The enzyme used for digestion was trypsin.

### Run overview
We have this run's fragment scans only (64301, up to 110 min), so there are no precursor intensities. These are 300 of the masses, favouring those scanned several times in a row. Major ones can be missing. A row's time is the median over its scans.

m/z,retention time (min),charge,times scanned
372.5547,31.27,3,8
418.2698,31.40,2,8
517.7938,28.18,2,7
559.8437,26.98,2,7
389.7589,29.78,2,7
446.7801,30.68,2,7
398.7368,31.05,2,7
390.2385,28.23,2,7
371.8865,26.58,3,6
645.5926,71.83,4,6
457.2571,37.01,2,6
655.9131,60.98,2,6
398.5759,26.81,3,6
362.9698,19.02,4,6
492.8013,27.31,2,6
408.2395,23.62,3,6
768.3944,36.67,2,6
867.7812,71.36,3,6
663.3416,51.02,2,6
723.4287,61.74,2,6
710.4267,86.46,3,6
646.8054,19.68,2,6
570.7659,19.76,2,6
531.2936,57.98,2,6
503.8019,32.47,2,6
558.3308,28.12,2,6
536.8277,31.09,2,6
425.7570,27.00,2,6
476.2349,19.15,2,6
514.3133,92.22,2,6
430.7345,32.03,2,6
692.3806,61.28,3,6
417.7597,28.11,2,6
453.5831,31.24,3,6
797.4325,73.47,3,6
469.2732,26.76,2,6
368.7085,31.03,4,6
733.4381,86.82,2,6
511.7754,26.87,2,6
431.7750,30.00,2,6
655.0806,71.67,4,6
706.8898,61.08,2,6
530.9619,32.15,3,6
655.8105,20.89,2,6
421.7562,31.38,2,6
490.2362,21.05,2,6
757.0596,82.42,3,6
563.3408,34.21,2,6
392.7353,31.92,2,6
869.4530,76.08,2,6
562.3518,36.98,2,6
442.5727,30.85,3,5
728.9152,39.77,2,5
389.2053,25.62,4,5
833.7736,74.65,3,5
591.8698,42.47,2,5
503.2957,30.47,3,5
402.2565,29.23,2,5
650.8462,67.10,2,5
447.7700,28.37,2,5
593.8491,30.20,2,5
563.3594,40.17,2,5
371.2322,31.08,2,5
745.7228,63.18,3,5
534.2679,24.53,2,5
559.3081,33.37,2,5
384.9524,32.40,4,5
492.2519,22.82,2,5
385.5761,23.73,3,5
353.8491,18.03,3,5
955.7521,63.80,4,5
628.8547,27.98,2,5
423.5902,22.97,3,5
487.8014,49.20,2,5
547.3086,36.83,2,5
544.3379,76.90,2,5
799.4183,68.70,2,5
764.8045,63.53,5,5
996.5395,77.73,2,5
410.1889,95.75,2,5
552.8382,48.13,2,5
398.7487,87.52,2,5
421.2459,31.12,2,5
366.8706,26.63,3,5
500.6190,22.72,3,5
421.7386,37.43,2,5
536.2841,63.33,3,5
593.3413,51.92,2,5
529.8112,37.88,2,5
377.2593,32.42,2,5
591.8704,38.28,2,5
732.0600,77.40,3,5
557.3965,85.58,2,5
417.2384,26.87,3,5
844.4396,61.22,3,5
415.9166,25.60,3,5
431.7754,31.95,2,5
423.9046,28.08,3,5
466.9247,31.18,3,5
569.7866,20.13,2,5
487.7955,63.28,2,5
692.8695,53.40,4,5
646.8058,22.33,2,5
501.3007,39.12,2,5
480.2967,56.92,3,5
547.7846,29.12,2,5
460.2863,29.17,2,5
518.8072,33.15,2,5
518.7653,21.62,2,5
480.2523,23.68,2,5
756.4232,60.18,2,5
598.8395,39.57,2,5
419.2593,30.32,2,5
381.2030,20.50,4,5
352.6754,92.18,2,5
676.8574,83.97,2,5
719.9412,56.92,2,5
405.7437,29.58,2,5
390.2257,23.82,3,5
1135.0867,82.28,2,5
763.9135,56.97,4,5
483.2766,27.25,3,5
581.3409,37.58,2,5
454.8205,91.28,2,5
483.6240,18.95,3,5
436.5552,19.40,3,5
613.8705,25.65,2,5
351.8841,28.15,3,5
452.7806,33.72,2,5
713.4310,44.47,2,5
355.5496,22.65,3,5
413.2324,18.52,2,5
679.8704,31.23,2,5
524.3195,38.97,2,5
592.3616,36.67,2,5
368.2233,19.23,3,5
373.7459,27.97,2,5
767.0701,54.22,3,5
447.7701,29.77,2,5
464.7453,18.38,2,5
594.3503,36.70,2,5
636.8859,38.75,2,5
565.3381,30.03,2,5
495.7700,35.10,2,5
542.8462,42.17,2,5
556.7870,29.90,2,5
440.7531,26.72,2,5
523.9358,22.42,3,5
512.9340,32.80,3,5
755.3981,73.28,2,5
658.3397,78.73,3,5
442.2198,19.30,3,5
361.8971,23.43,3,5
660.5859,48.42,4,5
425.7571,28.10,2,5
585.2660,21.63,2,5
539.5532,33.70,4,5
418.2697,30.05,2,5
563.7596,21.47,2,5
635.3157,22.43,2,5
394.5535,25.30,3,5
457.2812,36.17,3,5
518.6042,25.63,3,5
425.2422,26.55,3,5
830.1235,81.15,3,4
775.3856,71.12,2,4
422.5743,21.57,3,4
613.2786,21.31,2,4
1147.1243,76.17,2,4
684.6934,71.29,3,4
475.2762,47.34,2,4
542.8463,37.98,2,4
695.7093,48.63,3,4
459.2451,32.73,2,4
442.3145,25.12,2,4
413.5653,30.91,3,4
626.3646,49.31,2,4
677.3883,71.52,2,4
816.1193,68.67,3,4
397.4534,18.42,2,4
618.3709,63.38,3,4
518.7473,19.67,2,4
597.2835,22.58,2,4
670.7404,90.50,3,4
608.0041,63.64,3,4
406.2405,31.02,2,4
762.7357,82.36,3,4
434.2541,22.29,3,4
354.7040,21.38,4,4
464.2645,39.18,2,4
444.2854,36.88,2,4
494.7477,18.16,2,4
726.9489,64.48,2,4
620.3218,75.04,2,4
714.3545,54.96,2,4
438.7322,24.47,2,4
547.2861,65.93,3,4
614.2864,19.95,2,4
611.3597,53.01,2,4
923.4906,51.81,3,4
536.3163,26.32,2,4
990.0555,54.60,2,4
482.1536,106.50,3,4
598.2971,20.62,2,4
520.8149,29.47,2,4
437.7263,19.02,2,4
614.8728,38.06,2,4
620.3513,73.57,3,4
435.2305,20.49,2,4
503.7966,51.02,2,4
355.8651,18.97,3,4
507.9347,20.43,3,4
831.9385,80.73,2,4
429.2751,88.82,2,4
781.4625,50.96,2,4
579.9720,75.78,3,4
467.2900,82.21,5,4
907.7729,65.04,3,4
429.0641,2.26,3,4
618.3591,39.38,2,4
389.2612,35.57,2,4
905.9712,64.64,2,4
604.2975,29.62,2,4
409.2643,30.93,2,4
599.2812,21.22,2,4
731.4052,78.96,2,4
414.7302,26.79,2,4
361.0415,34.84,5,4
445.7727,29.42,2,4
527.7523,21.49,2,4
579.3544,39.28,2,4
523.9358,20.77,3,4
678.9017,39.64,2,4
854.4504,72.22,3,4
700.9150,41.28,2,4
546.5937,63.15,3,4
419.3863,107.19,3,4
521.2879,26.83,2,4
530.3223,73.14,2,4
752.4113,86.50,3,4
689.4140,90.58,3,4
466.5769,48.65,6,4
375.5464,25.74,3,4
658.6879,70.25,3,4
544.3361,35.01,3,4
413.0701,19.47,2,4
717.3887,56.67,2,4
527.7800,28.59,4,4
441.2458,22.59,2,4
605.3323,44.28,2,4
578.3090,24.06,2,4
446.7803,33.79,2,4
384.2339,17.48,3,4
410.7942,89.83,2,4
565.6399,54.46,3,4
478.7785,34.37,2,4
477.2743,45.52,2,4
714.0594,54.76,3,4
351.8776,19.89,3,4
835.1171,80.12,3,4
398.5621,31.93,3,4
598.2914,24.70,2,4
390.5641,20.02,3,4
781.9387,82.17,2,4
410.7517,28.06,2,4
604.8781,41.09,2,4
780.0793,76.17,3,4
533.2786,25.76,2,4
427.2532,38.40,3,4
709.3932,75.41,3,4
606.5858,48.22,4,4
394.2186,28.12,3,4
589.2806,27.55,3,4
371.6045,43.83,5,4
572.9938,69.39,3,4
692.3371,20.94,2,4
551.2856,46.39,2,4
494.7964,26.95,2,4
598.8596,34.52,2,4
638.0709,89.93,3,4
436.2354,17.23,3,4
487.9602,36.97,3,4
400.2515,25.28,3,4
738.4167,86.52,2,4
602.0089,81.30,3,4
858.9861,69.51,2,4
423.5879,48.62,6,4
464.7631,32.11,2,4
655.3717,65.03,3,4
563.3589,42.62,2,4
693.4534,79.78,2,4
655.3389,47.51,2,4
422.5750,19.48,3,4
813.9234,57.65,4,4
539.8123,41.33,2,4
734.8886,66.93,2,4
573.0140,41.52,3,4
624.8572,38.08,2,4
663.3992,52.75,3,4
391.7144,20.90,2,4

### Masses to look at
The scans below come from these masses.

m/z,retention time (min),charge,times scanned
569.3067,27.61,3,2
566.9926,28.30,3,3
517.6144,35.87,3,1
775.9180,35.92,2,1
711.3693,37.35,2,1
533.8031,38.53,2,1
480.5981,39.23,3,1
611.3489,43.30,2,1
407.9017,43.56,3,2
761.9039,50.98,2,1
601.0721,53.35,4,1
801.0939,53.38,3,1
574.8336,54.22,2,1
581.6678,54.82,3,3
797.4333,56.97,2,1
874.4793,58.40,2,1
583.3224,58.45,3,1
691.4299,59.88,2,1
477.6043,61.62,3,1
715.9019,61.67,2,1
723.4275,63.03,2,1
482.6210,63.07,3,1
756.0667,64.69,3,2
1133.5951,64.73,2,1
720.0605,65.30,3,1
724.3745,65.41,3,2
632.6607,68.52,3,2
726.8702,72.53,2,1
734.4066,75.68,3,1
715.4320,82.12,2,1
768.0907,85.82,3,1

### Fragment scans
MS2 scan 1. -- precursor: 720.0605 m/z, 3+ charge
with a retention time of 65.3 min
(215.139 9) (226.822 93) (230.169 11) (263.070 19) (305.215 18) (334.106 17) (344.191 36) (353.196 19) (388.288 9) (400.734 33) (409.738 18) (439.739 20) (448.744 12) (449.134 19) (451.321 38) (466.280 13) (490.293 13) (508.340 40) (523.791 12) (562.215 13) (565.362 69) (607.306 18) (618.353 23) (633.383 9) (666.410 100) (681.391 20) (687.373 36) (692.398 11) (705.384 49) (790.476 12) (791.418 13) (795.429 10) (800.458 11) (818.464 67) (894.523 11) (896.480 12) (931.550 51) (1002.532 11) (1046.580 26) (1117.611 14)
Top candidate: (tmtpro)-GQQSIIDAM(ox)DITGGK(tmtpro)
Conf.: 99%
Ions assigned:
(215.139 9)[int IT] (226.822 93)[none] (230.169 11)[none] (263.070 19)[int M(ox)D] (305.215 18)[tag ion] (334.106 17)[int DAM(ox)] (344.191 36)[none] (353.196 19)[none] (388.288 9)[none] (400.734 33)[none] (409.738 18)[none] (439.739 20)[none] (448.744 12)[none] (449.134 19)[int DAM(ox)D] (451.321 38)[y1] (466.280 13)[none] (490.293 13)[b2] (508.340 40)[y2] (523.791 12)[none] (562.215 13)[none] (565.362 69)[y3] (607.306 18)[none] (618.353 23)[b3] (633.383 9)[none] (666.410 100)[y4] (681.391 20)[none] (687.373 36)[b4-H2O] (692.398 11)[none] (705.384 49)[b4] (790.476 12)[a5] (791.418 13)[none] (795.429 10)[none] (800.458 11)[b5-H2O] (818.464 67)[b5] (894.523 11)[y6] (896.480 12)[none] (931.550 51)[b6] (1002.532 11)[none] (1046.580 26)[b7] (1117.611 14)[b8]

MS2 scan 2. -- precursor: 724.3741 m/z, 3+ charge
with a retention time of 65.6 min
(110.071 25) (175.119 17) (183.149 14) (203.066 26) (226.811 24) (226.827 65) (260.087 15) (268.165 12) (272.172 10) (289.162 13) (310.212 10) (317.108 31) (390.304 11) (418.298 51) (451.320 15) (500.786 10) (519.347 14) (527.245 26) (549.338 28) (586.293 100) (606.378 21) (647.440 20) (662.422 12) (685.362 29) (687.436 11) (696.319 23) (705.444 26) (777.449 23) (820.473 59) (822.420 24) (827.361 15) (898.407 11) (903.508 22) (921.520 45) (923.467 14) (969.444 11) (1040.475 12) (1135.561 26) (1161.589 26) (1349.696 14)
Top candidate: (tmtpro)-IMLDNEDITHVPAENR
Conf.: 99%
Ions assigned:
(110.071 25)[imm(H)] (175.119 17)[y1] (183.149 14)[none] (203.066 26)[none] (226.811 24)[none] (226.827 65)[none] (260.087 15)[none] (268.165 12)[int VPA] (272.172 10)[none] (289.162 13)[y2] (310.212 10)[none] (317.108 31)[none] (390.304 11)[a1] (418.298 51)[b1] (451.320 15)[none] (500.786 10)[none] (519.347 14)[none] (527.245 26)[none] (549.338 28)[b2] (586.293 100)[y5] (606.378 21)[none] (647.440 20)[none] (662.422 12)[b3] (685.362 29)[y6] (687.436 11)[none] (696.319 23)[none] (705.444 26)[none] (777.449 23)[b4] (820.473 59)[none] (822.420 24)[y7] (827.361 15)[none] (898.407 11)[none] (903.508 22)[none] (921.520 45)[none] (923.467 14)[y8] (969.444 11)[none] (1040.475 12)[none] (1135.561 26)[b7] (1161.589 26)[none] (1349.696 14)[b9]

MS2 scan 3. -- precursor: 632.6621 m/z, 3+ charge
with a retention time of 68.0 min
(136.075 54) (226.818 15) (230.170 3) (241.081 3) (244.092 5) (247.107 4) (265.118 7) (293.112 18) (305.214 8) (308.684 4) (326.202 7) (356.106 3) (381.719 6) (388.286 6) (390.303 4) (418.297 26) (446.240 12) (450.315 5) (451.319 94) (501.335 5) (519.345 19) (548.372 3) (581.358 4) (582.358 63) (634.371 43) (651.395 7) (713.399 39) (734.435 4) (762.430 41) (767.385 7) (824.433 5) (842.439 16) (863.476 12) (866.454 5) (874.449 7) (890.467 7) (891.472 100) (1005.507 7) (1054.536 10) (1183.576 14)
Top candidate: (tmtpro)-LTDQEYEMMK(tmtpro)
Conf.: 99%
Ions assigned:
(136.075 54)[imm(Y)] (226.818 15)[none] (230.170 3)[none] (241.081 3)[none] (244.092 5)[int DQ] (247.107 4)[none] (265.118 7)[int EY-CO] (293.112 18)[int EY] (305.214 8)[tag ion] (308.684 4)[none] (326.202 7)[none] (356.106 3)[none] (381.719 6)[none] (388.286 6)[none] (390.303 4)[a1] (418.297 26)[b1] (446.240 12)[none] (450.315 5)[none] (451.319 94)[y1] (501.335 5)[b2-H2O] (519.345 19)[b2] (548.372 3)[none] (581.358 4)[none] (582.358 63)[y2] (634.371 43)[b3] (651.395 7)[none] (713.399 39)[y3] (734.435 4)[a4] (762.430 41)[b4] (767.385 7)[none] (824.433 5)[y4-H2O] (842.439 16)[y4] (863.476 12)[a5] (866.454 5)[none] (874.449 7)[b5-NH3] (890.467 7)[none] (891.472 100)[b5] (1005.507 7)[y5] (1054.536 10)[b6] (1183.576 14)[b7]

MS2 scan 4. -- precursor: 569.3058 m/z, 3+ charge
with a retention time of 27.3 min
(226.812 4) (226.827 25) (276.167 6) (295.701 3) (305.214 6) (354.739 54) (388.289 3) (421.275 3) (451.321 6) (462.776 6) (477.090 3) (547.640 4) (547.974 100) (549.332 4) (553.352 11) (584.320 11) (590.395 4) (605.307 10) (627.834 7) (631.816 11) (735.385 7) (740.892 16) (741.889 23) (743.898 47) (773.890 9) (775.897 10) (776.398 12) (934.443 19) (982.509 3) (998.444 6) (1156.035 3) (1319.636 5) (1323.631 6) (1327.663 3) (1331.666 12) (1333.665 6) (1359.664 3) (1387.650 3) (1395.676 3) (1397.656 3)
Top candidate: (tmtpro)-M(ox)SGGETDTRK(tmtpro)
Conf.: 99%
Ions assigned:
(226.812 4)[none] (226.827 25)[none] (276.167 6)[none] (295.701 3)[y2-NH3++] (305.214 6)[tag ion] (354.739 54)[y3++] (388.289 3)[none] (421.275 3)[none] (451.321 6)[y1] (462.776 6)[y5++] (477.090 3)[none] (547.640 4)[none] (547.974 100)[prec-CH4SO+++] (549.332 4)[none] (553.352 11)[none] (584.320 11)[y8++] (590.395 4)[y2-NH3] (605.307 10)[none] (627.834 7)[y9++] (631.816 11)[none] (735.385 7)[none] (740.892 16)[none] (741.889 23)[none] (743.898 47)[none] (773.890 9)[none] (775.897 10)[none] (776.398 12)[none] (934.443 19)[b7-CH4SO] (982.509 3)[none] (998.444 6)[b7] (1156.035 3)[none] (1319.636 5)[none] (1323.631 6)[none] (1327.663 3)[none] (1331.666 12)[none] (1333.665 6)[none] (1359.664 3)[none] (1387.650 3)[none] (1395.676 3)[none] (1397.656 3)[none]

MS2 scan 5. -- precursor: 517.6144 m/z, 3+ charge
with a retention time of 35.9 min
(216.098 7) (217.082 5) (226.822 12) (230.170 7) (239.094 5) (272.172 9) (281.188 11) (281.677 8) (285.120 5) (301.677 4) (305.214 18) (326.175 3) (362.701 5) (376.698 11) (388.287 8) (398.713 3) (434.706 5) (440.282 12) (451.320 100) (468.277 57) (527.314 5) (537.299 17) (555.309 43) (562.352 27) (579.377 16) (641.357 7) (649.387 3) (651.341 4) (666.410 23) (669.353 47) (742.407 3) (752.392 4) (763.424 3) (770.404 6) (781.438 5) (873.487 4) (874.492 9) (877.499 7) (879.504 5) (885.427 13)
Top candidate: (tmtpro)-YSNTDSQK(tmtpro)
Conf.: 99%
Ions assigned:
(216.098 7)[int NT] (217.082 5)[int TD] (226.822 12)[none] (230.170 7)[none] (239.094 5)[none] (272.172 9)[none] (281.188 11)[none] (281.677 8)[y2-NH3++] (285.120 5)[none] (301.677 4)[none] (305.214 18)[tag ion] (326.175 3)[none] (362.701 5)[none] (376.698 11)[none] (388.287 8)[none] (398.713 3)[none] (434.706 5)[none] (440.282 12)[a1] (451.320 100)[y1] (468.277 57)[b1] (527.314 5)[a2] (537.299 17)[b2-H2O] (555.309 43)[b2] (562.352 27)[y2-NH3] (579.377 16)[y2] (641.357 7)[a3] (649.387 3)[y3-NH3] (651.341 4)[b3-H2O] (666.410 23)[y3] (669.353 47)[b3] (742.407 3)[a4] (752.392 4)[b4-H2O] (763.424 3)[y4-H2O] (770.404 6)[b4] (781.438 5)[y4] (873.487 4)[none] (874.492 9)[none] (877.499 7)[none] (879.504 5)[none] (885.427 13)[b5]

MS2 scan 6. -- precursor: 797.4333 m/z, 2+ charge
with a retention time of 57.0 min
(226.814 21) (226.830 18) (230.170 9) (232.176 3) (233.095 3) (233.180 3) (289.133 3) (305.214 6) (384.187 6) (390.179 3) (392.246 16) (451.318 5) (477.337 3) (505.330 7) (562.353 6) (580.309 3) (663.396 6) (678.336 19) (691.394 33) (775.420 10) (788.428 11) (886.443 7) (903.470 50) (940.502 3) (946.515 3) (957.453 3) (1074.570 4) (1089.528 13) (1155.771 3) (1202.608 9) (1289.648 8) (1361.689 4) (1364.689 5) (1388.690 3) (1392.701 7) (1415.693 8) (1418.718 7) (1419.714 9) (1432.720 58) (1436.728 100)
Top candidate: (tmtpro)-SIGEPGTQLTMR
Conf.: 99%
Ions assigned:
(226.814 21)[none] (226.830 18)[none] (230.170 9)[none] (232.176 3)[none] (233.095 3)[none] (233.180 3)[none] (289.133 3)[y2-NH3] (305.214 6)[tag ion] (384.187 6)[int PGTQ] (390.179 3)[y3-NH3] (392.246 16)[b1] (451.318 5)[none] (477.337 3)[a2] (505.330 7)[b2] (562.353 6)[b3] (580.309 3)[none] (663.396 6)[a4] (678.336 19)[none] (691.394 33)[b4] (775.420 10)[none] (788.428 11)[prec-H2O++] (886.443 7)[y8-NH3] (903.470 50)[y8] (940.502 3)[none] (946.515 3)[b7] (957.453 3)[none] (1074.570 4)[b8] (1089.528 13)[y10] (1155.771 3)[none] (1202.608 9)[y11] (1289.648 8)[none] (1361.689 4)[none] (1364.689 5)[none] (1388.690 3)[none] (1392.701 7)[none] (1415.693 8)[none] (1418.718 7)[none] (1419.714 9)[none] (1432.720 58)[none] (1436.728 100)[none]

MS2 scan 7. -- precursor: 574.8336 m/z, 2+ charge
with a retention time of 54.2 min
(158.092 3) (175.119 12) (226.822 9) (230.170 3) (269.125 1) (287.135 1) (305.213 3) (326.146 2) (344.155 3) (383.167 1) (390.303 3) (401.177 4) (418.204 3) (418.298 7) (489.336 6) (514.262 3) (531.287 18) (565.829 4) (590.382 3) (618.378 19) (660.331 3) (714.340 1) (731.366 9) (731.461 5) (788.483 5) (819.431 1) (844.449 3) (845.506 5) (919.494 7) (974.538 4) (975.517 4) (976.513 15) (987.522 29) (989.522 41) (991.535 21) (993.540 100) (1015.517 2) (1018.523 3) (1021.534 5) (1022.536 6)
Top candidate: (tmtpro)-LAELGGER
Conf.: 99%
Ions assigned:
(158.092 3)[y1-NH3] (175.119 12)[y1] (226.822 9)[none] (230.170 3)[none] (269.125 1)[none] (287.135 1)[y2-NH3] (305.213 3)[tag ion] (326.146 2)[none] (344.155 3)[y3-NH3] (383.167 1)[none] (390.303 3)[a1] (401.177 4)[y4-NH3] (418.204 3)[y4] (418.298 7)[b1] (489.336 6)[b2] (514.262 3)[y5-NH3] (531.287 18)[y5] (565.829 4)[prec-H2O++] (590.382 3)[a3] (618.378 19)[b3] (660.331 3)[y6] (714.340 1)[y7-NH3] (731.366 9)[y7] (731.461 5)[b4] (788.483 5)[b5] (819.431 1)[none] (844.449 3)[none] (845.506 5)[b6] (919.494 7)[none] (974.538 4)[b7] (975.517 4)[none] (976.513 15)[none] (987.522 29)[none] (989.522 41)[none] (991.535 21)[none] (993.540 100)[none] (1015.517 2)[none] (1018.523 3)[none] (1021.534 5)[none] (1022.536 6)[none]

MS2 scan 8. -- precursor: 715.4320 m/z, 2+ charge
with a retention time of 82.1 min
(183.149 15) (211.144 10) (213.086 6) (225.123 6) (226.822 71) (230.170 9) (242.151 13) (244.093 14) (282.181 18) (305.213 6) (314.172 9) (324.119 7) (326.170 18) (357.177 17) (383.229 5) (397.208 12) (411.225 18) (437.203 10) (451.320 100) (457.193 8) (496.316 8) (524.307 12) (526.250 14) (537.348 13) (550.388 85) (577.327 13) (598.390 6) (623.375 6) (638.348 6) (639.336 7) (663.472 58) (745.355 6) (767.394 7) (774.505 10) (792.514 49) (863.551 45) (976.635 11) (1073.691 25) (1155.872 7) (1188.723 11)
Top candidate: LQDPLAELVK(tmtpro)
Conf.: 99%
Ions assigned:
(183.149 15)[int PL-CO] (211.144 10)[int PL] (213.086 6)[int DP] (225.123 6)[b2-NH3] (226.822 71)[none] (230.170 9)[none] (242.151 13)[b2] (244.093 14)[int QD] (282.181 18)[int PLA] (305.213 6)[tag ion] (314.172 9)[int LAE] (324.119 7)[none] (326.170 18)[int DPL] (357.177 17)[b3] (383.229 5)[none] (397.208 12)[int DPLA] (411.225 18)[int PLAE] (437.203 10)[b4-NH3] (451.320 100)[y1] (457.193 8)[none] (496.316 8)[none] (524.307 12)[int PLAEL] (526.250 14)[none] (537.348 13)[y7++] (550.388 85)[y2] (577.327 13)[none] (598.390 6)[none] (623.375 6)[int PLAELV] (638.348 6)[b6] (639.336 7)[none] (663.472 58)[y3] (745.355 6)[none] (767.394 7)[b7] (774.505 10)[y4-H2O] (792.514 49)[y4] (863.551 45)[y5] (976.635 11)[y6] (1073.691 25)[y7] (1155.872 7)[none] (1188.723 11)[y8]

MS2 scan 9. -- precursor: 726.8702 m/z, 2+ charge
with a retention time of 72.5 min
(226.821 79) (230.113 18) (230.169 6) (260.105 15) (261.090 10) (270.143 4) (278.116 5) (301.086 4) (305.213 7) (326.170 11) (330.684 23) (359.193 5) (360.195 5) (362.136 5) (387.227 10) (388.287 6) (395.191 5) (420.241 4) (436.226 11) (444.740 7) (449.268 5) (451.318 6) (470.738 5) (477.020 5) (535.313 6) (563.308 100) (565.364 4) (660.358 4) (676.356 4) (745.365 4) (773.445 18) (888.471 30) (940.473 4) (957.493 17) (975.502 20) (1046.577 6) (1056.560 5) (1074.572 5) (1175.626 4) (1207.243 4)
Top candidate: (tmtpro)-SGNPLDSVTQM
Conf.: 99%
Ions assigned:
(226.821 79)[none] (230.113 18)[int TQ] (230.169 6)[none] (260.105 15)[y2-H2O] (261.090 10)[y2-NH3] (270.143 4)[none] (278.116 5)[y2] (301.086 4)[none] (305.213 7)[tag ion] (326.170 11)[int PLD] (330.684 23)[none] (359.193 5)[none] (360.195 5)[none] (362.136 5)[y3-NH3] (387.227 10)[none] (388.287 6)[none] (395.191 5)[none] (420.241 4)[none] (436.226 11)[none] (444.740 7)[none] (449.268 5)[b2] (451.318 6)[none] (470.738 5)[none] (477.020 5)[none] (535.313 6)[a3] (563.308 100)[b3] (565.364 4)[none] (660.358 4)[b4] (676.356 4)[none] (745.365 4)[none] (773.445 18)[b5] (888.471 30)[b6] (940.473 4)[none] (957.493 17)[b7-H2O] (975.502 20)[b7] (1046.577 6)[a8] (1056.560 5)[b8-H2O] (1074.572 5)[b8] (1175.626 4)[b9] (1207.243 4)[none]

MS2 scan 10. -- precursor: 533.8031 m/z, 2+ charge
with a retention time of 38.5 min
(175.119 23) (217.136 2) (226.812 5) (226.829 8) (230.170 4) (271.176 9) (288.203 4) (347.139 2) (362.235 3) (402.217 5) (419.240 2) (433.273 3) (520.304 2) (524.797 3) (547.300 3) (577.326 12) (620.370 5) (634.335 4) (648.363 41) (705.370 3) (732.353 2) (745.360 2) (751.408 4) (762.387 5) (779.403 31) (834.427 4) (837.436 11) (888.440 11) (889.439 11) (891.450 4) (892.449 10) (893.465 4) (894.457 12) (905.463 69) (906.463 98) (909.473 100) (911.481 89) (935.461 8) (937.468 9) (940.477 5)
Top candidate: (tmtpro)-GASGAMIR
Conf.: 99%
Ions assigned:
(175.119 23)[y1] (217.136 2)[none] (226.812 5)[none] (226.829 8)[none] (230.170 4)[none] (271.176 9)[y2-NH3] (288.203 4)[y2] (347.139 2)[int SGAM] (362.235 3)[b1] (402.217 5)[y3-NH3] (419.240 2)[y3] (433.273 3)[b2] (520.304 2)[b3] (524.797 3)[prec-H2O++] (547.300 3)[y5] (577.326 12)[b4] (620.370 5)[a5] (634.335 4)[y6] (648.363 41)[b5] (705.370 3)[y7] (732.353 2)[none] (745.360 2)[none] (751.408 4)[a6] (762.387 5)[none] (779.403 31)[b6] (834.427 4)[none] (837.436 11)[none] (888.440 11)[none] (889.439 11)[none] (891.450 4)[none] (892.449 10)[none] (893.465 4)[none] (894.457 12)[none] (905.463 69)[none] (906.463 98)[none] (909.473 100)[none] (911.481 89)[none] (935.461 8)[none] (937.468 9)[none] (940.477 5)[none]

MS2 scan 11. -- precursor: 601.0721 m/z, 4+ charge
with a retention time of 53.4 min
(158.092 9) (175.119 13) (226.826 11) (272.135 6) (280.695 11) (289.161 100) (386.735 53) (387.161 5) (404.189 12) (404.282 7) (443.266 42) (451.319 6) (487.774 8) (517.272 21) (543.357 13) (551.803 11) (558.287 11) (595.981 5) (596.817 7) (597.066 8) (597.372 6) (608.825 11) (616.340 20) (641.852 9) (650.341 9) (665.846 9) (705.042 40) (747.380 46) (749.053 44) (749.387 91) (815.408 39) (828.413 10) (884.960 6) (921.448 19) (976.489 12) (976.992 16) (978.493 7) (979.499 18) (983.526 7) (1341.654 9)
Top candidate: (tmtpro)-VRPDMAQNNADRLVIDGGR
Conf.: 99%
Ions assigned:
(158.092 9)[y1-NH3] (175.119 13)[y1] (226.826 11)[none] (272.135 6)[y3-NH3] (280.695 11)[b2++] (289.161 100)[y3] (386.735 53)[b4++] (387.161 5)[y4-NH3] (404.189 12)[y4] (404.282 7)[b1] (443.266 42)[y8++] (451.319 6)[none] (487.774 8)[b6++] (517.272 21)[y5] (543.357 13)[b2-NH3] (551.803 11)[b7++] (558.287 11)[b12+++] (595.981 5)[b13+++] (596.817 7)[prec-NH3++++] (597.066 8)[prec-NH3++++ M+1] (597.372 6)[none] (608.825 11)[b8++] (616.340 20)[y6] (641.852 9)[none] (650.341 9)[y12++] (665.846 9)[b9++] (705.042 40)[b16+++] (747.380 46)[none] (749.053 44)[none] (749.387 91)[none] (815.408 39)[y15++] (828.413 10)[b12-NH3++] (884.960 6)[b13-NH3++] (921.448 19)[y17++] (976.489 12)[none] (976.992 16)[none] (978.493 7)[none] (979.499 18)[none] (983.526 7)[y9-NH3] (1341.654 9)[none]

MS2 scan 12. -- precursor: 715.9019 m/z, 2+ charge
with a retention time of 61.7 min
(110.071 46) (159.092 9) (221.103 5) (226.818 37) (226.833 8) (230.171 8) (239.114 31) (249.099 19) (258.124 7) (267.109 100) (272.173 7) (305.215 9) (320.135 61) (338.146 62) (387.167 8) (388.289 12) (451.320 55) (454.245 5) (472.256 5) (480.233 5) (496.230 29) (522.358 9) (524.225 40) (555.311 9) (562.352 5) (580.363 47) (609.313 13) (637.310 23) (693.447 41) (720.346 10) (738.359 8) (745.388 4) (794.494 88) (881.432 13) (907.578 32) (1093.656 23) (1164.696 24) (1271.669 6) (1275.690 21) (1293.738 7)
Top candidate: HEAWITLEK(tmtpro)
Conf.: 99%
Ions assigned:
(110.071 46)[imm(H)] (159.092 9)[imm(W)] (221.103 5)[none] (226.818 37)[none] (226.833 8)[none] (230.171 8)[none] (239.114 31)[a2] (249.099 19)[b2-H2O] (258.124 7)[int AW] (267.109 100)[b2] (272.173 7)[none] (305.215 9)[tag ion] (320.135 61)[b3-H2O] (338.146 62)[b3] (387.167 8)[int EAW] (388.289 12)[none] (451.320 55)[y1] (454.245 5)[none] (472.256 5)[int AWIT] (480.233 5)[none] (496.230 29)[a4] (522.358 9)[none] (524.225 40)[b4] (555.311 9)[none] (562.352 5)[y2-H2O] (580.363 47)[y2] (609.313 13)[a5] (637.310 23)[b5] (693.447 41)[y3] (720.346 10)[b6-H2O] (738.359 8)[b6] (745.388 4)[none] (794.494 88)[y4] (881.432 13)[none] (907.578 32)[y5] (1093.656 23)[y6] (1164.696 24)[y7] (1271.669 6)[none] (1275.690 21)[none] (1293.738 7)[y8]

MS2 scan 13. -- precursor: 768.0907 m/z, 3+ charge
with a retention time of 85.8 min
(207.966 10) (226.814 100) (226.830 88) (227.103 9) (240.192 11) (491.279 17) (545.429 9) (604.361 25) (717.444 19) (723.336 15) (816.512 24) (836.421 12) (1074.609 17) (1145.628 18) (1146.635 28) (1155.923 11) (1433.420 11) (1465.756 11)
Top candidate: (tmtpro)-GELLVDPEPVLLQEYQR
Conf.: 90%
Ions assigned:
(207.966 10)[none] (226.814 100)[none] (226.830 88)[none] (227.103 9)[none] (240.192 11)[none] (491.279 17)[b2] (545.429 9)[none] (604.361 25)[b3] (717.444 19)[b4] (723.336 15)[y5] (816.512 24)[b5] (836.421 12)[y6] (1074.609 17)[none] (1145.628 18)[y9] (1146.635 28)[none] (1155.923 11)[none] (1433.420 11)[none] (1465.756 11)[none]

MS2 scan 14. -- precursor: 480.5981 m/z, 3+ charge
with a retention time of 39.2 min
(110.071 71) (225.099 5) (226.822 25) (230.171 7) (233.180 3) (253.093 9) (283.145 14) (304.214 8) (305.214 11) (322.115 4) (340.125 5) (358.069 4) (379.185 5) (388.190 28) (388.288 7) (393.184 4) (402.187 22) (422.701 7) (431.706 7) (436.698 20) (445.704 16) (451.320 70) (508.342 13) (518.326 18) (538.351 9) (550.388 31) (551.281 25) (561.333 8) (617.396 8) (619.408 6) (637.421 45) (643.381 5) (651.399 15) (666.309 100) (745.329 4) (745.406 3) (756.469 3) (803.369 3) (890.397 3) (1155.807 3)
Top candidate: (tmtpro)-MDDHSVK(tmtpro)
Conf.: 99%
Ions assigned:
(110.071 71)[imm(H)] (225.099 5)[int HS] (226.822 25)[none] (230.171 7)[none] (233.180 3)[none] (253.093 9)[int DH] (283.145 14)[none] (304.214 8)[none] (305.214 11)[tag ion] (322.115 4)[int DHS-H2O] (340.125 5)[int DHS] (358.069 4)[none] (379.185 5)[none] (388.190 28)[none] (388.288 7)[none] (393.184 4)[b4-H2O++] (402.187 22)[b4++] (422.701 7)[none] (431.706 7)[none] (436.698 20)[b5-H2O++] (445.704 16)[b5++] (451.320 70)[y1] (508.342 13)[none] (518.326 18)[none] (538.351 9)[none] (550.388 31)[y2] (551.281 25)[b2] (561.333 8)[none] (617.396 8)[none] (619.408 6)[y3-H2O] (637.421 45)[y3] (643.381 5)[none] (651.399 15)[none] (666.309 100)[b3] (745.329 4)[none] (745.406 3)[none] (756.469 3)[y4-H2O] (803.369 3)[b4] (890.397 3)[b5] (1155.807 3)[none]

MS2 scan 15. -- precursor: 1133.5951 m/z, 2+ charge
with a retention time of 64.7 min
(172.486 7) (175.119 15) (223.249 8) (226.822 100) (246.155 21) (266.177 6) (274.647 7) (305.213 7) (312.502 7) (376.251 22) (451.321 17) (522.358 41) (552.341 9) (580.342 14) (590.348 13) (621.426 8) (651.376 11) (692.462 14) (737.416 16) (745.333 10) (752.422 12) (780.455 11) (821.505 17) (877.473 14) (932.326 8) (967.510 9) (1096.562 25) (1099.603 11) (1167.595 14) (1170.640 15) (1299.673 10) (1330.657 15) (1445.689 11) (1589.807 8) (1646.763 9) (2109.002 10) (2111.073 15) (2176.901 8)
Top candidate: (tmtpro)-AGFATSQEAYDEAVAK(tmtpro)
Conf.: 99%
Ions assigned:
(172.486 7)[none] (175.119 15)[none] (223.249 8)[none] (226.822 100)[none] (246.155 21)[none] (266.177 6)[none] (274.647 7)[none] (305.213 7)[tag ion] (312.502 7)[none] (376.251 22)[b1] (451.321 17)[y1] (522.358 41)[y2] (552.341 9)[a3] (580.342 14)[b3] (590.348 13)[none] (621.426 8)[y3] (651.376 11)[b4] (692.462 14)[y4] (737.416 16)[none] (745.333 10)[none] (752.422 12)[b5] (780.455 11)[none] (821.505 17)[y5] (877.473 14)[none] (932.326 8)[none] (967.510 9)[b7] (1096.562 25)[b8] (1099.603 11)[y7] (1167.595 14)[b9] (1170.640 15)[y8] (1299.673 10)[y9] (1330.657 15)[b10] (1445.689 11)[b11] (1589.807 8)[none] (1646.763 9)[none] (2109.002 10)[none] (2111.073 15)[none] (2176.901 8)[none]

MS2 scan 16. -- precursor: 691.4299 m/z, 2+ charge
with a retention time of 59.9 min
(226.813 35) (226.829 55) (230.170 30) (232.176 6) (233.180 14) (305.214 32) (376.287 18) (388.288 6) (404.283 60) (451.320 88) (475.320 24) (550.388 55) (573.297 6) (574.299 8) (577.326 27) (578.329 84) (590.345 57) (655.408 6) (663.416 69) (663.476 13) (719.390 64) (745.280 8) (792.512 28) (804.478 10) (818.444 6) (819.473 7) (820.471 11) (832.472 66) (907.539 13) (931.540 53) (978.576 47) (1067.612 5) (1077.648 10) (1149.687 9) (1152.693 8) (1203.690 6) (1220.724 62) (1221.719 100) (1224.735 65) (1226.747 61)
Top candidate: (tmtpro)-VADEIVK(tmtpro)
Conf.: 90%
Ions assigned:
(226.813 35)[none] (226.829 55)[none] (230.170 30)[none] (232.176 6)[none] (233.180 14)[none] (305.214 32)[tag ion] (376.287 18)[a1] (388.288 6)[none] (404.283 60)[b1] (451.320 88)[y1] (475.320 24)[b2] (550.388 55)[y2] (573.297 6)[none] (574.299 8)[none] (577.326 27)[none] (578.329 84)[none] (590.345 57)[b3] (655.408 6)[none] (663.416 69)[none] (663.476 13)[y3] (719.390 64)[b4] (745.280 8)[none] (792.512 28)[y4] (804.478 10)[a5] (818.444 6)[none] (819.473 7)[none] (820.471 11)[none] (832.472 66)[b5] (907.539 13)[y5] (931.540 53)[b6] (978.576 47)[y6] (1067.612 5)[none] (1077.648 10)[none] (1149.687 9)[none] (1152.693 8)[none] (1203.690 6)[none] (1220.724 62)[none] (1221.719 100)[none] (1224.735 65)[none] (1226.747 61)[none]

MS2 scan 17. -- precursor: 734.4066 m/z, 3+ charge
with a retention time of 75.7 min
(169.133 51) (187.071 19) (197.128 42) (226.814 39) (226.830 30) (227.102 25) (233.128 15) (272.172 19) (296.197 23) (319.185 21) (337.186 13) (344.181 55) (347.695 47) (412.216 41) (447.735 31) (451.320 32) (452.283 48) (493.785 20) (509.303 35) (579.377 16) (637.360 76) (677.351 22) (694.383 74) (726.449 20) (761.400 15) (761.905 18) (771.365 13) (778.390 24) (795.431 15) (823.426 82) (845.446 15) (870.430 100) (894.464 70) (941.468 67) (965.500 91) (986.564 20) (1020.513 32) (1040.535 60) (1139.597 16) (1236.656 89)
Top candidate: no peptide assigned

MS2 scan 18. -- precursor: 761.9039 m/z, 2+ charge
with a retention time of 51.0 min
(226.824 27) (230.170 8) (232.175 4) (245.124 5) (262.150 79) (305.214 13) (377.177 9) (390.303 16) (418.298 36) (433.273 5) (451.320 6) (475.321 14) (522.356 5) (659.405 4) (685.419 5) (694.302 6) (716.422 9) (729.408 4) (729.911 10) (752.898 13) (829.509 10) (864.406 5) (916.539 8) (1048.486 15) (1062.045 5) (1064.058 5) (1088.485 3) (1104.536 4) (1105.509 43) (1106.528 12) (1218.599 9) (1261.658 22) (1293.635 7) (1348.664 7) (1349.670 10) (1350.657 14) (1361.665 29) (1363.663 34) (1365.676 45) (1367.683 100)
Top candidate: (tmtpro)-LGPSGLSTEDSR
Conf.: 99%
Ions assigned:
(226.824 27)[none] (230.170 8)[none] (232.175 4)[none] (245.124 5)[y2-NH3] (262.150 79)[y2] (305.214 13)[tag ion] (377.177 9)[y3] (390.303 16)[a1] (418.298 36)[b1] (433.273 5)[none] (451.320 6)[none] (475.321 14)[b2] (522.356 5)[none] (659.405 4)[b4] (685.419 5)[none] (694.302 6)[y6] (716.422 9)[b5] (729.408 4)[none] (729.911 10)[none] (752.898 13)[prec-H2O++] (829.509 10)[b6] (864.406 5)[y8] (916.539 8)[b7] (1048.486 15)[y10] (1062.045 5)[none] (1064.058 5)[none] (1088.485 3)[y11-NH3] (1104.536 4)[none] (1105.509 43)[y11] (1106.528 12)[none] (1218.599 9)[none] (1261.658 22)[b10] (1293.635 7)[none] (1348.664 7)[none] (1349.670 10)[none] (1350.657 14)[none] (1361.665 29)[none] (1363.663 34)[none] (1365.676 45)[none] (1367.683 100)[none]

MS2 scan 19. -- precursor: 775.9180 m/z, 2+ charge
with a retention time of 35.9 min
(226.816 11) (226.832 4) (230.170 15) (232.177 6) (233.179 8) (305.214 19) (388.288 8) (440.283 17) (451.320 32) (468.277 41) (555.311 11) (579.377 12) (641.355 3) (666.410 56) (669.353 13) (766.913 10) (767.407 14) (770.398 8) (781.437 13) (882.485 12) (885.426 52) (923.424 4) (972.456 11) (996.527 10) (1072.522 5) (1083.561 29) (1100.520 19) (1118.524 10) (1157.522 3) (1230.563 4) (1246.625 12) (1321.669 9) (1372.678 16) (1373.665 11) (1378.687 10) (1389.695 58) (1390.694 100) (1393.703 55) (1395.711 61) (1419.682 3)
The same neutral mass as scan 5, at another charge and at about the same time. The peaks in common include that scan's b2, b3, b4, b5, y1, y2, y3 and y4.
Top candidate: (tmtpro)-YSNTDSQK(tmtpro)
Conf.: 99%
Ions assigned:
(226.816 11)[none] (226.832 4)[none] (230.170 15)[none] (232.177 6)[none] (233.179 8)[none] (305.214 19)[tag ion] (388.288 8)[none] (440.283 17)[a1] (451.320 32)[y1] (468.277 41)[b1] (555.311 11)[b2] (579.377 12)[y2] (641.355 3)[a3] (666.410 56)[y3] (669.353 13)[b3] (766.913 10)[prec-H2O++] (767.407 14)[prec-NH3++] (770.398 8)[b4] (781.437 13)[y4] (882.485 12)[y5] (885.426 52)[b5] (923.424 4)[none] (972.456 11)[b6] (996.527 10)[y6] (1072.522 5)[a7] (1083.561 29)[y7] (1100.520 19)[b7] (1118.524 10)[none] (1157.522 3)[none] (1230.563 4)[none] (1246.625 12)[none] (1321.669 9)[none] (1372.678 16)[none] (1373.665 11)[none] (1378.687 10)[none] (1389.695 58)[none] (1390.694 100)[none] (1393.703 55)[none] (1395.711 61)[none] (1419.682 3)[none]

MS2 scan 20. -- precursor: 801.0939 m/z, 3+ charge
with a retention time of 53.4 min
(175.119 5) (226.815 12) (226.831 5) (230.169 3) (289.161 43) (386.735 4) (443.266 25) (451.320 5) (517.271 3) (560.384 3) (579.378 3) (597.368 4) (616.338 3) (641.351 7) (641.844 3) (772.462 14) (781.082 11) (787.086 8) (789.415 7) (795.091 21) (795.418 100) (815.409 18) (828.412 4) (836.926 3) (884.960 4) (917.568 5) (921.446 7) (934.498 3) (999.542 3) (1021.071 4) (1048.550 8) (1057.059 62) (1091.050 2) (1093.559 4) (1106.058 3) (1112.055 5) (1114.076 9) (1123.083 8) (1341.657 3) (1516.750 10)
Same neutral mass as scan 11, in a different charge state and at about the same time. The peaks in common include that scan's b4++, y1, y3, y5, y6, y8++, y15++ and y17++.
Top candidate: (tmtpro)-VRPDMAQNNADRLVIDGGR
Conf.: 99%
Ions assigned:
(175.119 5)[y1] (226.815 12)[none] (226.831 5)[none] (230.169 3)[none] (289.161 43)[y3] (386.735 4)[b4++] (443.266 25)[y8++] (451.320 5)[none] (517.271 3)[y5] (560.384 3)[b2] (579.378 3)[none] (597.368 4)[none] (616.338 3)[y6] (641.351 7)[none] (641.844 3)[none] (772.462 14)[b4] (781.082 11)[none] (787.086 8)[none] (789.415 7)[none] (795.091 21)[prec-H2O+++] (795.418 100)[prec-NH3+++] (815.409 18)[y15++] (828.412 4)[b12-NH3++] (836.926 3)[b12++] (884.960 4)[b13-NH3++] (917.568 5)[none] (921.446 7)[y17++] (934.498 3)[b14-NH3++] (999.542 3)[b15++] (1021.071 4)[none] (1048.550 8)[b16-NH3++] (1057.059 62)[b16++] (1091.050 2)[none] (1093.559 4)[none] (1106.058 3)[none] (1112.055 5)[none] (1114.076 9)[b18++] (1123.083 8)[none] (1341.657 3)[none] (1516.750 10)[b11]

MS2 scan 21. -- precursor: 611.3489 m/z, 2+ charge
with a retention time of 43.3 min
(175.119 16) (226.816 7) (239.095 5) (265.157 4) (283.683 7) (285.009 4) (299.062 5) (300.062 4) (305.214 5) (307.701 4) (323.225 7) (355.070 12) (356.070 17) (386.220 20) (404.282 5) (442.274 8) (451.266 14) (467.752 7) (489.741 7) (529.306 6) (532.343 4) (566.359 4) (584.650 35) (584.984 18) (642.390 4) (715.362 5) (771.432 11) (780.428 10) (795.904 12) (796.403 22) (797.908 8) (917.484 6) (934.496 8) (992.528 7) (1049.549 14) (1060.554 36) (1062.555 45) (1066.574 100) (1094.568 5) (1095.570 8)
Top candidate: (tmtpro)-HSIEYLR
Conf.: 98%
Ions assigned:
(175.119 16)[y1] (226.816 7)[none] (239.095 5)[none] (265.157 4)[none] (283.683 7)[none] (285.009 4)[none] (299.062 5)[none] (300.062 4)[none] (305.214 5)[tag ion] (307.701 4)[none] (323.225 7)[none] (355.070 12)[none] (356.070 17)[none] (386.220 20)[b4++] (404.282 5)[none] (442.274 8)[b1] (451.266 14)[y3] (467.752 7)[b5++] (489.741 7)[none] (529.306 6)[b2] (532.343 4)[none] (566.359 4)[none] (584.650 35)[none] (584.984 18)[none] (642.390 4)[b3] (715.362 5)[none] (771.432 11)[b4] (780.428 10)[y6] (795.904 12)[none] (796.403 22)[none] (797.908 8)[none] (917.484 6)[none] (934.496 8)[b5] (992.528 7)[none] (1049.549 14)[none] (1060.554 36)[none] (1062.555 45)[none] (1066.574 100)[none] (1094.568 5)[none] (1095.570 8)[none]

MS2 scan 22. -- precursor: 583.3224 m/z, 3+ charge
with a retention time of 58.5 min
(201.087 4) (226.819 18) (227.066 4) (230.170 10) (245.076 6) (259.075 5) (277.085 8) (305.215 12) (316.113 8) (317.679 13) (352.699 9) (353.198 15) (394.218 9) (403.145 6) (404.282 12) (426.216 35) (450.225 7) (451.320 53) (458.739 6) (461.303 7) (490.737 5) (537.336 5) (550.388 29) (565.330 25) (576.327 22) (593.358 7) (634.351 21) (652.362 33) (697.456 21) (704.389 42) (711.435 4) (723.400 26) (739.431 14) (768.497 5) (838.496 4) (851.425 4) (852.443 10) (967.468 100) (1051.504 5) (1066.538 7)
Top candidate: (tmtpro)-VGDQM(ox)EAFVK(tmtpro)
Conf.: 99%
Ions assigned:
(201.087 4)[none] (226.819 18)[none] (227.066 4)[none] (230.170 10)[none] (245.076 6)[none] (259.075 5)[none] (277.085 8)[none] (305.215 12)[tag ion] (316.113 8)[none] (317.679 13)[none] (352.699 9)[none] (353.198 15)[none] (394.218 9)[none] (403.145 6)[none] (404.282 12)[b1] (426.216 35)[none] (450.225 7)[none] (451.320 53)[y1] (458.739 6)[none] (461.303 7)[b2] (490.737 5)[none] (537.336 5)[none] (550.388 29)[y2] (565.330 25)[none] (576.327 22)[b3] (593.358 7)[none] (634.351 21)[none] (652.362 33)[none] (697.456 21)[y3] (704.389 42)[b4] (711.435 4)[none] (723.400 26)[none] (739.431 14)[none] (768.497 5)[y4] (838.496 4)[none] (851.425 4)[b5] (852.443 10)[none] (967.468 100)[none] (1051.504 5)[b7] (1066.538 7)[none]

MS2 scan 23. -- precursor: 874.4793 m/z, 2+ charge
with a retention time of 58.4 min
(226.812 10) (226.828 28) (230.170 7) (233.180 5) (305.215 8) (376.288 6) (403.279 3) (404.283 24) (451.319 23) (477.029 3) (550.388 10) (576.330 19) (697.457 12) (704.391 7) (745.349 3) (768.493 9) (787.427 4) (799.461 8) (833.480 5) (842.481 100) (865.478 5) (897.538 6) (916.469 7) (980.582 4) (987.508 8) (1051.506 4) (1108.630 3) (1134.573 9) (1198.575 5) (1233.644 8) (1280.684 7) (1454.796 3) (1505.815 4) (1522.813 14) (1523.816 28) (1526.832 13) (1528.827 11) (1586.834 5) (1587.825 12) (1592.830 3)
Same neutral mass as scan 22, in a different charge state and at about the same time. The peaks in common include scan 22's b1, b3, b4, b7, y1, y2, y3 and y4.
Top candidate: (tmtpro)-VGDQM(ox)EAFVK(tmtpro)
Conf.: 99%
Ions assigned:
(226.812 10)[none] (226.828 28)[none] (230.170 7)[none] (233.180 5)[none] (305.215 8)[tag ion] (376.288 6)[a1] (403.279 3)[none] (404.283 24)[b1] (451.319 23)[y1] (477.029 3)[none] (550.388 10)[y2] (576.330 19)[b3] (697.457 12)[y3] (704.391 7)[b4] (745.349 3)[none] (768.493 9)[y4] (787.427 4)[b5-CH4SO] (799.461 8)[none] (833.480 5)[none] (842.481 100)[prec-CH4SO++] (865.478 5)[prec-H2O++] (897.538 6)[y5] (916.469 7)[b6-CH4SO] (980.582 4)[none] (987.508 8)[b7-CH4SO] (1051.506 4)[b7] (1108.630 3)[y7-CH4SO] (1134.573 9)[b8-CH4SO] (1198.575 5)[b8] (1233.644 8)[b9-CH4SO] (1280.684 7)[y9-CH4SO] (1454.796 3)[none] (1505.815 4)[none] (1522.813 14)[none] (1523.816 28)[none] (1526.832 13)[none] (1528.827 11)[none] (1586.834 5)[none] (1587.825 12)[none] (1592.830 3)[none]

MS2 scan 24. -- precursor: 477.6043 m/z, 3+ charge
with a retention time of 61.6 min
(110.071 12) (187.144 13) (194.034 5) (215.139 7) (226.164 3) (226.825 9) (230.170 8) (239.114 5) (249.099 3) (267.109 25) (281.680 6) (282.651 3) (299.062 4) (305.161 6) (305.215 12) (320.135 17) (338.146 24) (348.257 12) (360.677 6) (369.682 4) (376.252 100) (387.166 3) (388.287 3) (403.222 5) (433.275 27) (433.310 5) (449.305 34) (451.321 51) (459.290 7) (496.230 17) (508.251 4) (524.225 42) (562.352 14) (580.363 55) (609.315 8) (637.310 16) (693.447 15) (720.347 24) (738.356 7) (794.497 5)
The same neutral mass as scan 12, in a different charge state and at about the same time. Shared peaks include that scan's b3, b4, b5, b6, y1, y2, y3 and y4.
Top candidate: HEAWITLEK(tmtpro)
Conf.: 99%
Ions assigned:
(110.071 12)[imm(H)] (187.144 13)[int IT-CO] (194.034 5)[none] (215.139 7)[int IT] (226.164 3)[y1++] (226.825 9)[none] (230.170 8)[none] (239.114 5)[a2] (249.099 3)[b2-H2O] (267.109 25)[b2] (281.680 6)[y2-H2O++] (282.651 3)[none] (299.062 4)[none] (305.161 6)[none] (305.215 12)[tag ion] (320.135 17)[b3-H2O] (338.146 24)[b3] (348.257 12)[none] (360.677 6)[b6-H2O++] (369.682 4)[b6++] (376.252 100)[none] (387.166 3)[int EAW] (388.287 3)[none] (403.222 5)[none] (433.275 27)[none] (433.310 5)[y1-H2O] (449.305 34)[none] (451.321 51)[y1] (459.290 7)[none] (496.230 17)[a4] (508.251 4)[none] (524.225 42)[b4] (562.352 14)[y2-H2O] (580.363 55)[y2] (609.315 8)[a5] (637.310 16)[b5] (693.447 15)[y3] (720.347 24)[b6-H2O] (738.356 7)[b6] (794.497 5)[y4]

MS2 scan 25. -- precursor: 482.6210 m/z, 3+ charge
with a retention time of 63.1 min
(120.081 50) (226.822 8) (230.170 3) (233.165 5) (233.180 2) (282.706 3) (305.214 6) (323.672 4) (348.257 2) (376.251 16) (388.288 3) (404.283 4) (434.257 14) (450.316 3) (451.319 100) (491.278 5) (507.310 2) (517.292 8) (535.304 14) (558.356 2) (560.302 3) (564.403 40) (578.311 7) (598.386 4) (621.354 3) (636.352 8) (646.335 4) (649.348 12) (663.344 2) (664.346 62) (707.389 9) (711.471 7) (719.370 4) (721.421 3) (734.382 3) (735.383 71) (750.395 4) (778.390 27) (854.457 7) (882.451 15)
Top candidate: (tmtpro)-ETEAFLK(tmtpro)
Conf.: 98%
Ions assigned:
(120.081 50)[imm(F)] (226.822 8)[none] (230.170 3)[none] (233.165 5)[none] (233.180 2)[none] (282.706 3)[y2++] (305.214 6)[tag ion] (323.672 4)[none] (348.257 2)[none] (376.251 16)[none] (388.288 3)[none] (404.283 4)[none] (434.257 14)[b1] (450.316 3)[none] (451.319 100)[y1] (491.278 5)[none] (507.310 2)[a2] (517.292 8)[b2-H2O] (535.304 14)[b2] (558.356 2)[none] (560.302 3)[none] (564.403 40)[y2] (578.311 7)[none] (598.386 4)[none] (621.354 3)[none] (636.352 8)[a3] (646.335 4)[b3-H2O] (649.348 12)[none] (663.344 2)[none] (664.346 62)[b3] (707.389 9)[a4] (711.471 7)[y3] (719.370 4)[none] (721.421 3)[none] (734.382 3)[none] (735.383 71)[b4] (750.395 4)[none] (778.390 27)[none] (854.457 7)[a5] (882.451 15)[b5]

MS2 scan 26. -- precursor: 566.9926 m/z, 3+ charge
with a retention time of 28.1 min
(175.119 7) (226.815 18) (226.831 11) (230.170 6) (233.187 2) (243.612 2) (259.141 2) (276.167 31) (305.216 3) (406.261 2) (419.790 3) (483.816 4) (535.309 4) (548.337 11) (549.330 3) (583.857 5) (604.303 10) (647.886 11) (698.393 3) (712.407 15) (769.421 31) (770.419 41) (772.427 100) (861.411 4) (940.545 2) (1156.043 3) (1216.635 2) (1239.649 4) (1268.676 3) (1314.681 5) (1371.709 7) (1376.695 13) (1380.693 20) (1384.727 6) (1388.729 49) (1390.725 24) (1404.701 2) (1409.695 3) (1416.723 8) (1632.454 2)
Top candidate: (tmtpro)-TK(tmtpro)QEAQETR
Conf.: 99%
Ions assigned:
(175.119 7)[y1] (226.815 18)[none] (226.831 11)[none] (230.170 6)[none] (233.187 2)[none] (243.612 2)[none] (259.141 2)[y2-NH3] (276.167 31)[y2] (305.216 3)[tag ion] (406.261 2)[b1] (419.790 3)[b2++] (483.816 4)[b3++] (535.309 4)[none] (548.337 11)[b4++] (549.330 3)[none] (583.857 5)[b5++] (604.303 10)[y5] (647.886 11)[b6++] (698.393 3)[none] (712.407 15)[b7++] (769.421 31)[none] (770.419 41)[none] (772.427 100)[none] (861.411 4)[y7] (940.545 2)[none] (1156.043 3)[none] (1216.635 2)[none] (1239.649 4)[none] (1268.676 3)[none] (1314.681 5)[none] (1371.709 7)[none] (1376.695 13)[none] (1380.693 20)[none] (1384.727 6)[none] (1388.729 49)[none] (1390.725 24)[none] (1404.701 2)[none] (1409.695 3)[none] (1416.723 8)[none] (1632.454 2)[none]

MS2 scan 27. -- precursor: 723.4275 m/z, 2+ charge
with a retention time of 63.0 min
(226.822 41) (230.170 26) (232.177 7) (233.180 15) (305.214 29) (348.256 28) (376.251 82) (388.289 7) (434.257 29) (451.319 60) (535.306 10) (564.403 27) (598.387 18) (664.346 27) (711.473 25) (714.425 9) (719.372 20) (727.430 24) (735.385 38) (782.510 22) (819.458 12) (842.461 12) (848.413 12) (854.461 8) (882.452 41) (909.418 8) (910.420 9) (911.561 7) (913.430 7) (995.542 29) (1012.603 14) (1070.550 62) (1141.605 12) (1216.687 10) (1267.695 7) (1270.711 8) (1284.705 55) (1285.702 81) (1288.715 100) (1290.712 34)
The same neutral mass as scan 25, in a different charge state and at about the same time. Shared peaks include scan 25's b1, b2, b3, b4, b5, y1, y2 and y3.
Top candidate: (tmtpro)-ETEAFLK(tmtpro)
Conf.: 99%
Ions assigned:
(226.822 41)[none] (230.170 26)[none] (232.177 7)[none] (233.180 15)[none] (305.214 29)[tag ion] (348.256 28)[none] (376.251 82)[none] (388.289 7)[none] (434.257 29)[b1] (451.319 60)[y1] (535.306 10)[b2] (564.403 27)[y2] (598.387 18)[none] (664.346 27)[b3] (711.473 25)[y3] (714.425 9)[prec-H2O++] (719.372 20)[none] (727.430 24)[none] (735.385 38)[b4] (782.510 22)[y4] (819.458 12)[none] (842.461 12)[none] (848.413 12)[none] (854.461 8)[a5] (882.452 41)[b5] (909.418 8)[none] (910.420 9)[none] (911.561 7)[y5] (913.430 7)[none] (995.542 29)[b6] (1012.603 14)[y6] (1070.550 62)[none] (1141.605 12)[none] (1216.687 10)[none] (1267.695 7)[none] (1270.711 8)[none] (1284.705 55)[none] (1285.702 81)[none] (1288.715 100)[none] (1290.712 34)[none]
Further peaks fit a co-eluting peptide: (tmtpro)-APMDEFK(tmtpro) (2+), giving 598.387 (y2) | 719.372 (b4) | 727.430 (y3) | 842.461 (y4) | 848.413 (b5) | 1070.550 (y6)

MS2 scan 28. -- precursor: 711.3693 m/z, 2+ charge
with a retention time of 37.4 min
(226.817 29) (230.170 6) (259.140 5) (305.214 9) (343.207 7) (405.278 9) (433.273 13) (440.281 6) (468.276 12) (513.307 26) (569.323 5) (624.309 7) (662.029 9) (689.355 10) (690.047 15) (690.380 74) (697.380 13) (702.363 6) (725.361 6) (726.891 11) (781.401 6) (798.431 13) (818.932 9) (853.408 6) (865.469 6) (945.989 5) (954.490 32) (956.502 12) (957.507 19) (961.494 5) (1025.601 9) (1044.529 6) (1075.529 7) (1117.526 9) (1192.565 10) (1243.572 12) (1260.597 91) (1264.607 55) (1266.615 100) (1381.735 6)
Top candidate: (tmtpro)-YTQTYNATR
Conf.: 90%
Ions assigned:
(226.817 29)[none] (230.170 6)[none] (259.140 5)[y2-NH3] (305.214 9)[tag ion] (343.207 7)[none] (405.278 9)[none] (433.273 13)[none] (440.281 6)[a1] (468.276 12)[b1] (513.307 26)[none] (569.323 5)[b2] (624.309 7)[y5] (662.029 9)[none] (689.355 10)[none] (690.047 15)[none] (690.380 74)[none] (697.380 13)[b3] (702.363 6)[prec-H2O++] (725.361 6)[y6] (726.891 11)[none] (781.401 6)[b4-NH3] (798.431 13)[b4] (818.932 9)[none] (853.408 6)[y7] (865.469 6)[none] (945.989 5)[none] (954.490 32)[none] (956.502 12)[none] (957.507 19)[none] (961.494 5)[b5] (1025.601 9)[none] (1044.529 6)[none] (1075.529 7)[b6] (1117.526 9)[none] (1192.565 10)[none] (1243.572 12)[none] (1260.597 91)[none] (1264.607 55)[none] (1266.615 100)[none] (1381.735 6)[none]

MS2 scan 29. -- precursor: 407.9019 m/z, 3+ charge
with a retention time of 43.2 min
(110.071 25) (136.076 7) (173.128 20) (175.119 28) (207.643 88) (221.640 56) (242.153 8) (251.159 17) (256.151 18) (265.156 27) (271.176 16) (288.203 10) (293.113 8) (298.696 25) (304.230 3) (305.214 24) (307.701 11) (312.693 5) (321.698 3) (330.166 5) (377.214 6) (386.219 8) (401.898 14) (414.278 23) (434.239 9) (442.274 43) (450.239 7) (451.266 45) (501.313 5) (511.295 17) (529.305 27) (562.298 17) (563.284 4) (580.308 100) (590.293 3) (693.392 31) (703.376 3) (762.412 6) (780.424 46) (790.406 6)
The same neutral mass as scan 21, in a different charge state and at about the same time. Shared peaks include that scan's b1, b2, b4++, y1, y3 and y6.
Top candidate: (tmtpro)-HSIEYLR
Conf.: 99%
Ions assigned:
(110.071 25)[imm(H)] (136.076 7)[imm(Y)] (173.128 20)[none] (175.119 28)[y1] (207.643 88)[none] (221.640 56)[b1++] (242.153 8)[none] (251.159 17)[none] (256.151 18)[b2-H2O++] (265.156 27)[b2++] (271.176 16)[y2-NH3] (288.203 10)[y2] (293.113 8)[int EY] (298.696 25)[none] (304.230 3)[none] (305.214 24)[tag ion] (307.701 11)[none] (312.693 5)[b3-H2O++] (321.698 3)[b3++] (330.166 5)[int SIE] (377.214 6)[b4-H2O++] (386.219 8)[b4++] (401.898 14)[prec-H2O+++] (414.278 23)[a1] (434.239 9)[y3-NH3] (442.274 43)[b1] (450.239 7)[none] (451.266 45)[y3] (501.313 5)[a2] (511.295 17)[b2-H2O] (529.305 27)[b2] (562.298 17)[y4-H2O] (563.284 4)[y4-NH3] (580.308 100)[y4] (590.293 3)[none] (693.392 31)[y5] (703.376 3)[none] (762.412 6)[y6-H2O] (780.424 46)[y6] (790.406 6)[none]

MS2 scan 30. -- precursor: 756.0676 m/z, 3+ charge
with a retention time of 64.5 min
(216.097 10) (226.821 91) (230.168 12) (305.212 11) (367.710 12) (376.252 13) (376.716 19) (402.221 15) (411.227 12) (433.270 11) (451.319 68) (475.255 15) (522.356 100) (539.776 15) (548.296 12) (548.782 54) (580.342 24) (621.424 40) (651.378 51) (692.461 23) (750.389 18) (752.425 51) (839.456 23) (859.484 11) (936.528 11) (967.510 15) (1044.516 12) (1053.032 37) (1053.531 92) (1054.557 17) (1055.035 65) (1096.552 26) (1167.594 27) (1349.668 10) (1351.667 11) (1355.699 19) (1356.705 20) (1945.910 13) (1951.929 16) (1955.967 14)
The same neutral mass as scan 15, at another charge and at about the same time. Recurring here: that scan's b5, b7, b8, b9, y1, y2, y3 and y4.
Top candidate: (tmtpro)-AGFATSQEAYDEAVAK(tmtpro)
Conf.: 99%
Ions assigned:
(216.097 10)[int SQ] (226.821 91)[none] (230.168 12)[none] (305.212 11)[tag ion] (367.710 12)[none] (376.252 13)[b1] (376.716 19)[none] (402.221 15)[none] (411.227 12)[none] (433.270 11)[b2] (451.319 68)[y1] (475.255 15)[none] (522.356 100)[y2] (539.776 15)[none] (548.296 12)[none] (548.782 54)[none] (580.342 24)[b3] (621.424 40)[y3] (651.378 51)[b4] (692.461 23)[y4] (750.389 18)[prec-NH3+++] (752.425 51)[b5] (839.456 23)[b6] (859.484 11)[none] (936.528 11)[y6] (967.510 15)[b7] (1044.516 12)[none] (1053.032 37)[none] (1053.531 92)[none] (1054.557 17)[none] (1055.035 65)[none] (1096.552 26)[b8] (1167.594 27)[b9] (1349.668 10)[none] (1351.667 11)[none] (1355.699 19)[none] (1356.705 20)[none] (1945.910 13)[none] (1951.929 16)[none] (1955.967 14)[none]

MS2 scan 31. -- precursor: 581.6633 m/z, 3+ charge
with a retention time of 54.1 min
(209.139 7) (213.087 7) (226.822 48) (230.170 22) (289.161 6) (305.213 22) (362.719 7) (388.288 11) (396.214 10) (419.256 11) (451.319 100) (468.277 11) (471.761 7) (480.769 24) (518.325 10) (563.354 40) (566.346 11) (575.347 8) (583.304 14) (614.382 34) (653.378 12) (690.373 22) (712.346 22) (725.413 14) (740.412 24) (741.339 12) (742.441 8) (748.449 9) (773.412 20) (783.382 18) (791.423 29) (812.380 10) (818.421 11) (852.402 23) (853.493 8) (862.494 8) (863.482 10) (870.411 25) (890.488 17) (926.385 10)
Top candidate: (tmtpro)-NVGDTVISSDK(tmtpro)
Conf.: 50%
Competing matches: (tmtpro)-NVGDTVLSSDK(tmtpro) (confidence 50%)
Ions assigned, taking the likeliest candidate:
(209.139 7)[none] (213.087 7)[none] (226.822 48)[none] (230.170 22)[none] (289.161 6)[none] (305.213 22)[tag ion] (362.719 7)[none] (388.288 11)[none] (396.214 10)[none] (419.256 11)[b1] (451.319 100)[y1] (468.277 11)[none] (471.761 7)[none] (480.769 24)[none] (518.325 10)[b2] (563.354 40)[none] (566.346 11)[y2] (575.347 8)[b3] (583.304 14)[none] (614.382 34)[none] (653.378 12)[y3] (690.373 22)[b4] (712.346 22)[none] (725.413 14)[none] (740.412 24)[y4] (741.339 12)[none] (742.441 8)[none] (748.449 9)[none] (773.412 20)[b5-H2O] (783.382 18)[none] (791.423 29)[b5] (812.380 10)[none] (818.421 11)[none] (852.402 23)[none] (853.493 8)[y5] (862.494 8)[a6] (863.482 10)[none] (870.411 25)[none] (890.488 17)[b6] (926.385 10)[none]

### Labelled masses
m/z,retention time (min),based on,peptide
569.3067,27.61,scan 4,(tmtpro)-M(ox)SGGETDTRK(tmtpro)
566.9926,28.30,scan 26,(tmtpro)-TK(tmtpro)QEAQETR
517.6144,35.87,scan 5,(tmtpro)-YSNTDSQK(tmtpro)
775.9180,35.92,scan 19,(tmtpro)-YSNTDSQK(tmtpro)
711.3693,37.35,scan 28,(tmtpro)-YTQTYNATR
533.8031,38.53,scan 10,(tmtpro)-GASGAMIR
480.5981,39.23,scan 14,(tmtpro)-MDDHSVK(tmtpro)
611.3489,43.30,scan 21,(tmtpro)-HSIEYLR
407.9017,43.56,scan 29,(tmtpro)-HSIEYLR
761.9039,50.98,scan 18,(tmtpro)-LGPSGLSTEDSR
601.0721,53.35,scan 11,(tmtpro)-VRPDMAQNNADRLVIDGGR
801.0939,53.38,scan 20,(tmtpro)-VRPDMAQNNADRLVIDGGR
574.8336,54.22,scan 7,(tmtpro)-LAELGGER
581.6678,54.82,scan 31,(tmtpro)-NVGDTVISSDK(tmtpro) (I or L uncertain)
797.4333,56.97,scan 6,(tmtpro)-SIGEPGTQLTMR
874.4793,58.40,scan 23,(tmtpro)-VGDQM(ox)EAFVK(tmtpro)
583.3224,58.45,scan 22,(tmtpro)-VGDQM(ox)EAFVK(tmtpro)
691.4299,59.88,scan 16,(tmtpro)-VADEIVK(tmtpro)
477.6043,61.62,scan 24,HEAWITLEK(tmtpro)
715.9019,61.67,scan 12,HEAWITLEK(tmtpro)
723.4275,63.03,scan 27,(tmtpro)-ETEAFLK(tmtpro)
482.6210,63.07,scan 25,(tmtpro)-ETEAFLK(tmtpro)
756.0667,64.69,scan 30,(tmtpro)-AGFATSQEAYDEAVAK(tmtpro)
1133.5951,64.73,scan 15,(tmtpro)-AGFATSQEAYDEAVAK(tmtpro)
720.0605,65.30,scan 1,(tmtpro)-GQQSIIDAM(ox)DITGGK(tmtpro)
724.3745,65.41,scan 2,(tmtpro)-IMLDNEDITHVPAENR
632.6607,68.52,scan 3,(tmtpro)-LTDQEYEMMK(tmtpro)
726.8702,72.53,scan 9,(tmtpro)-SGNPLDSVTQM
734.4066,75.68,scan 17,unassigned
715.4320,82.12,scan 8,LQDPLAELVK(tmtpro)
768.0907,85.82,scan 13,(tmtpro)-GELLVDPEPVLLQEYQR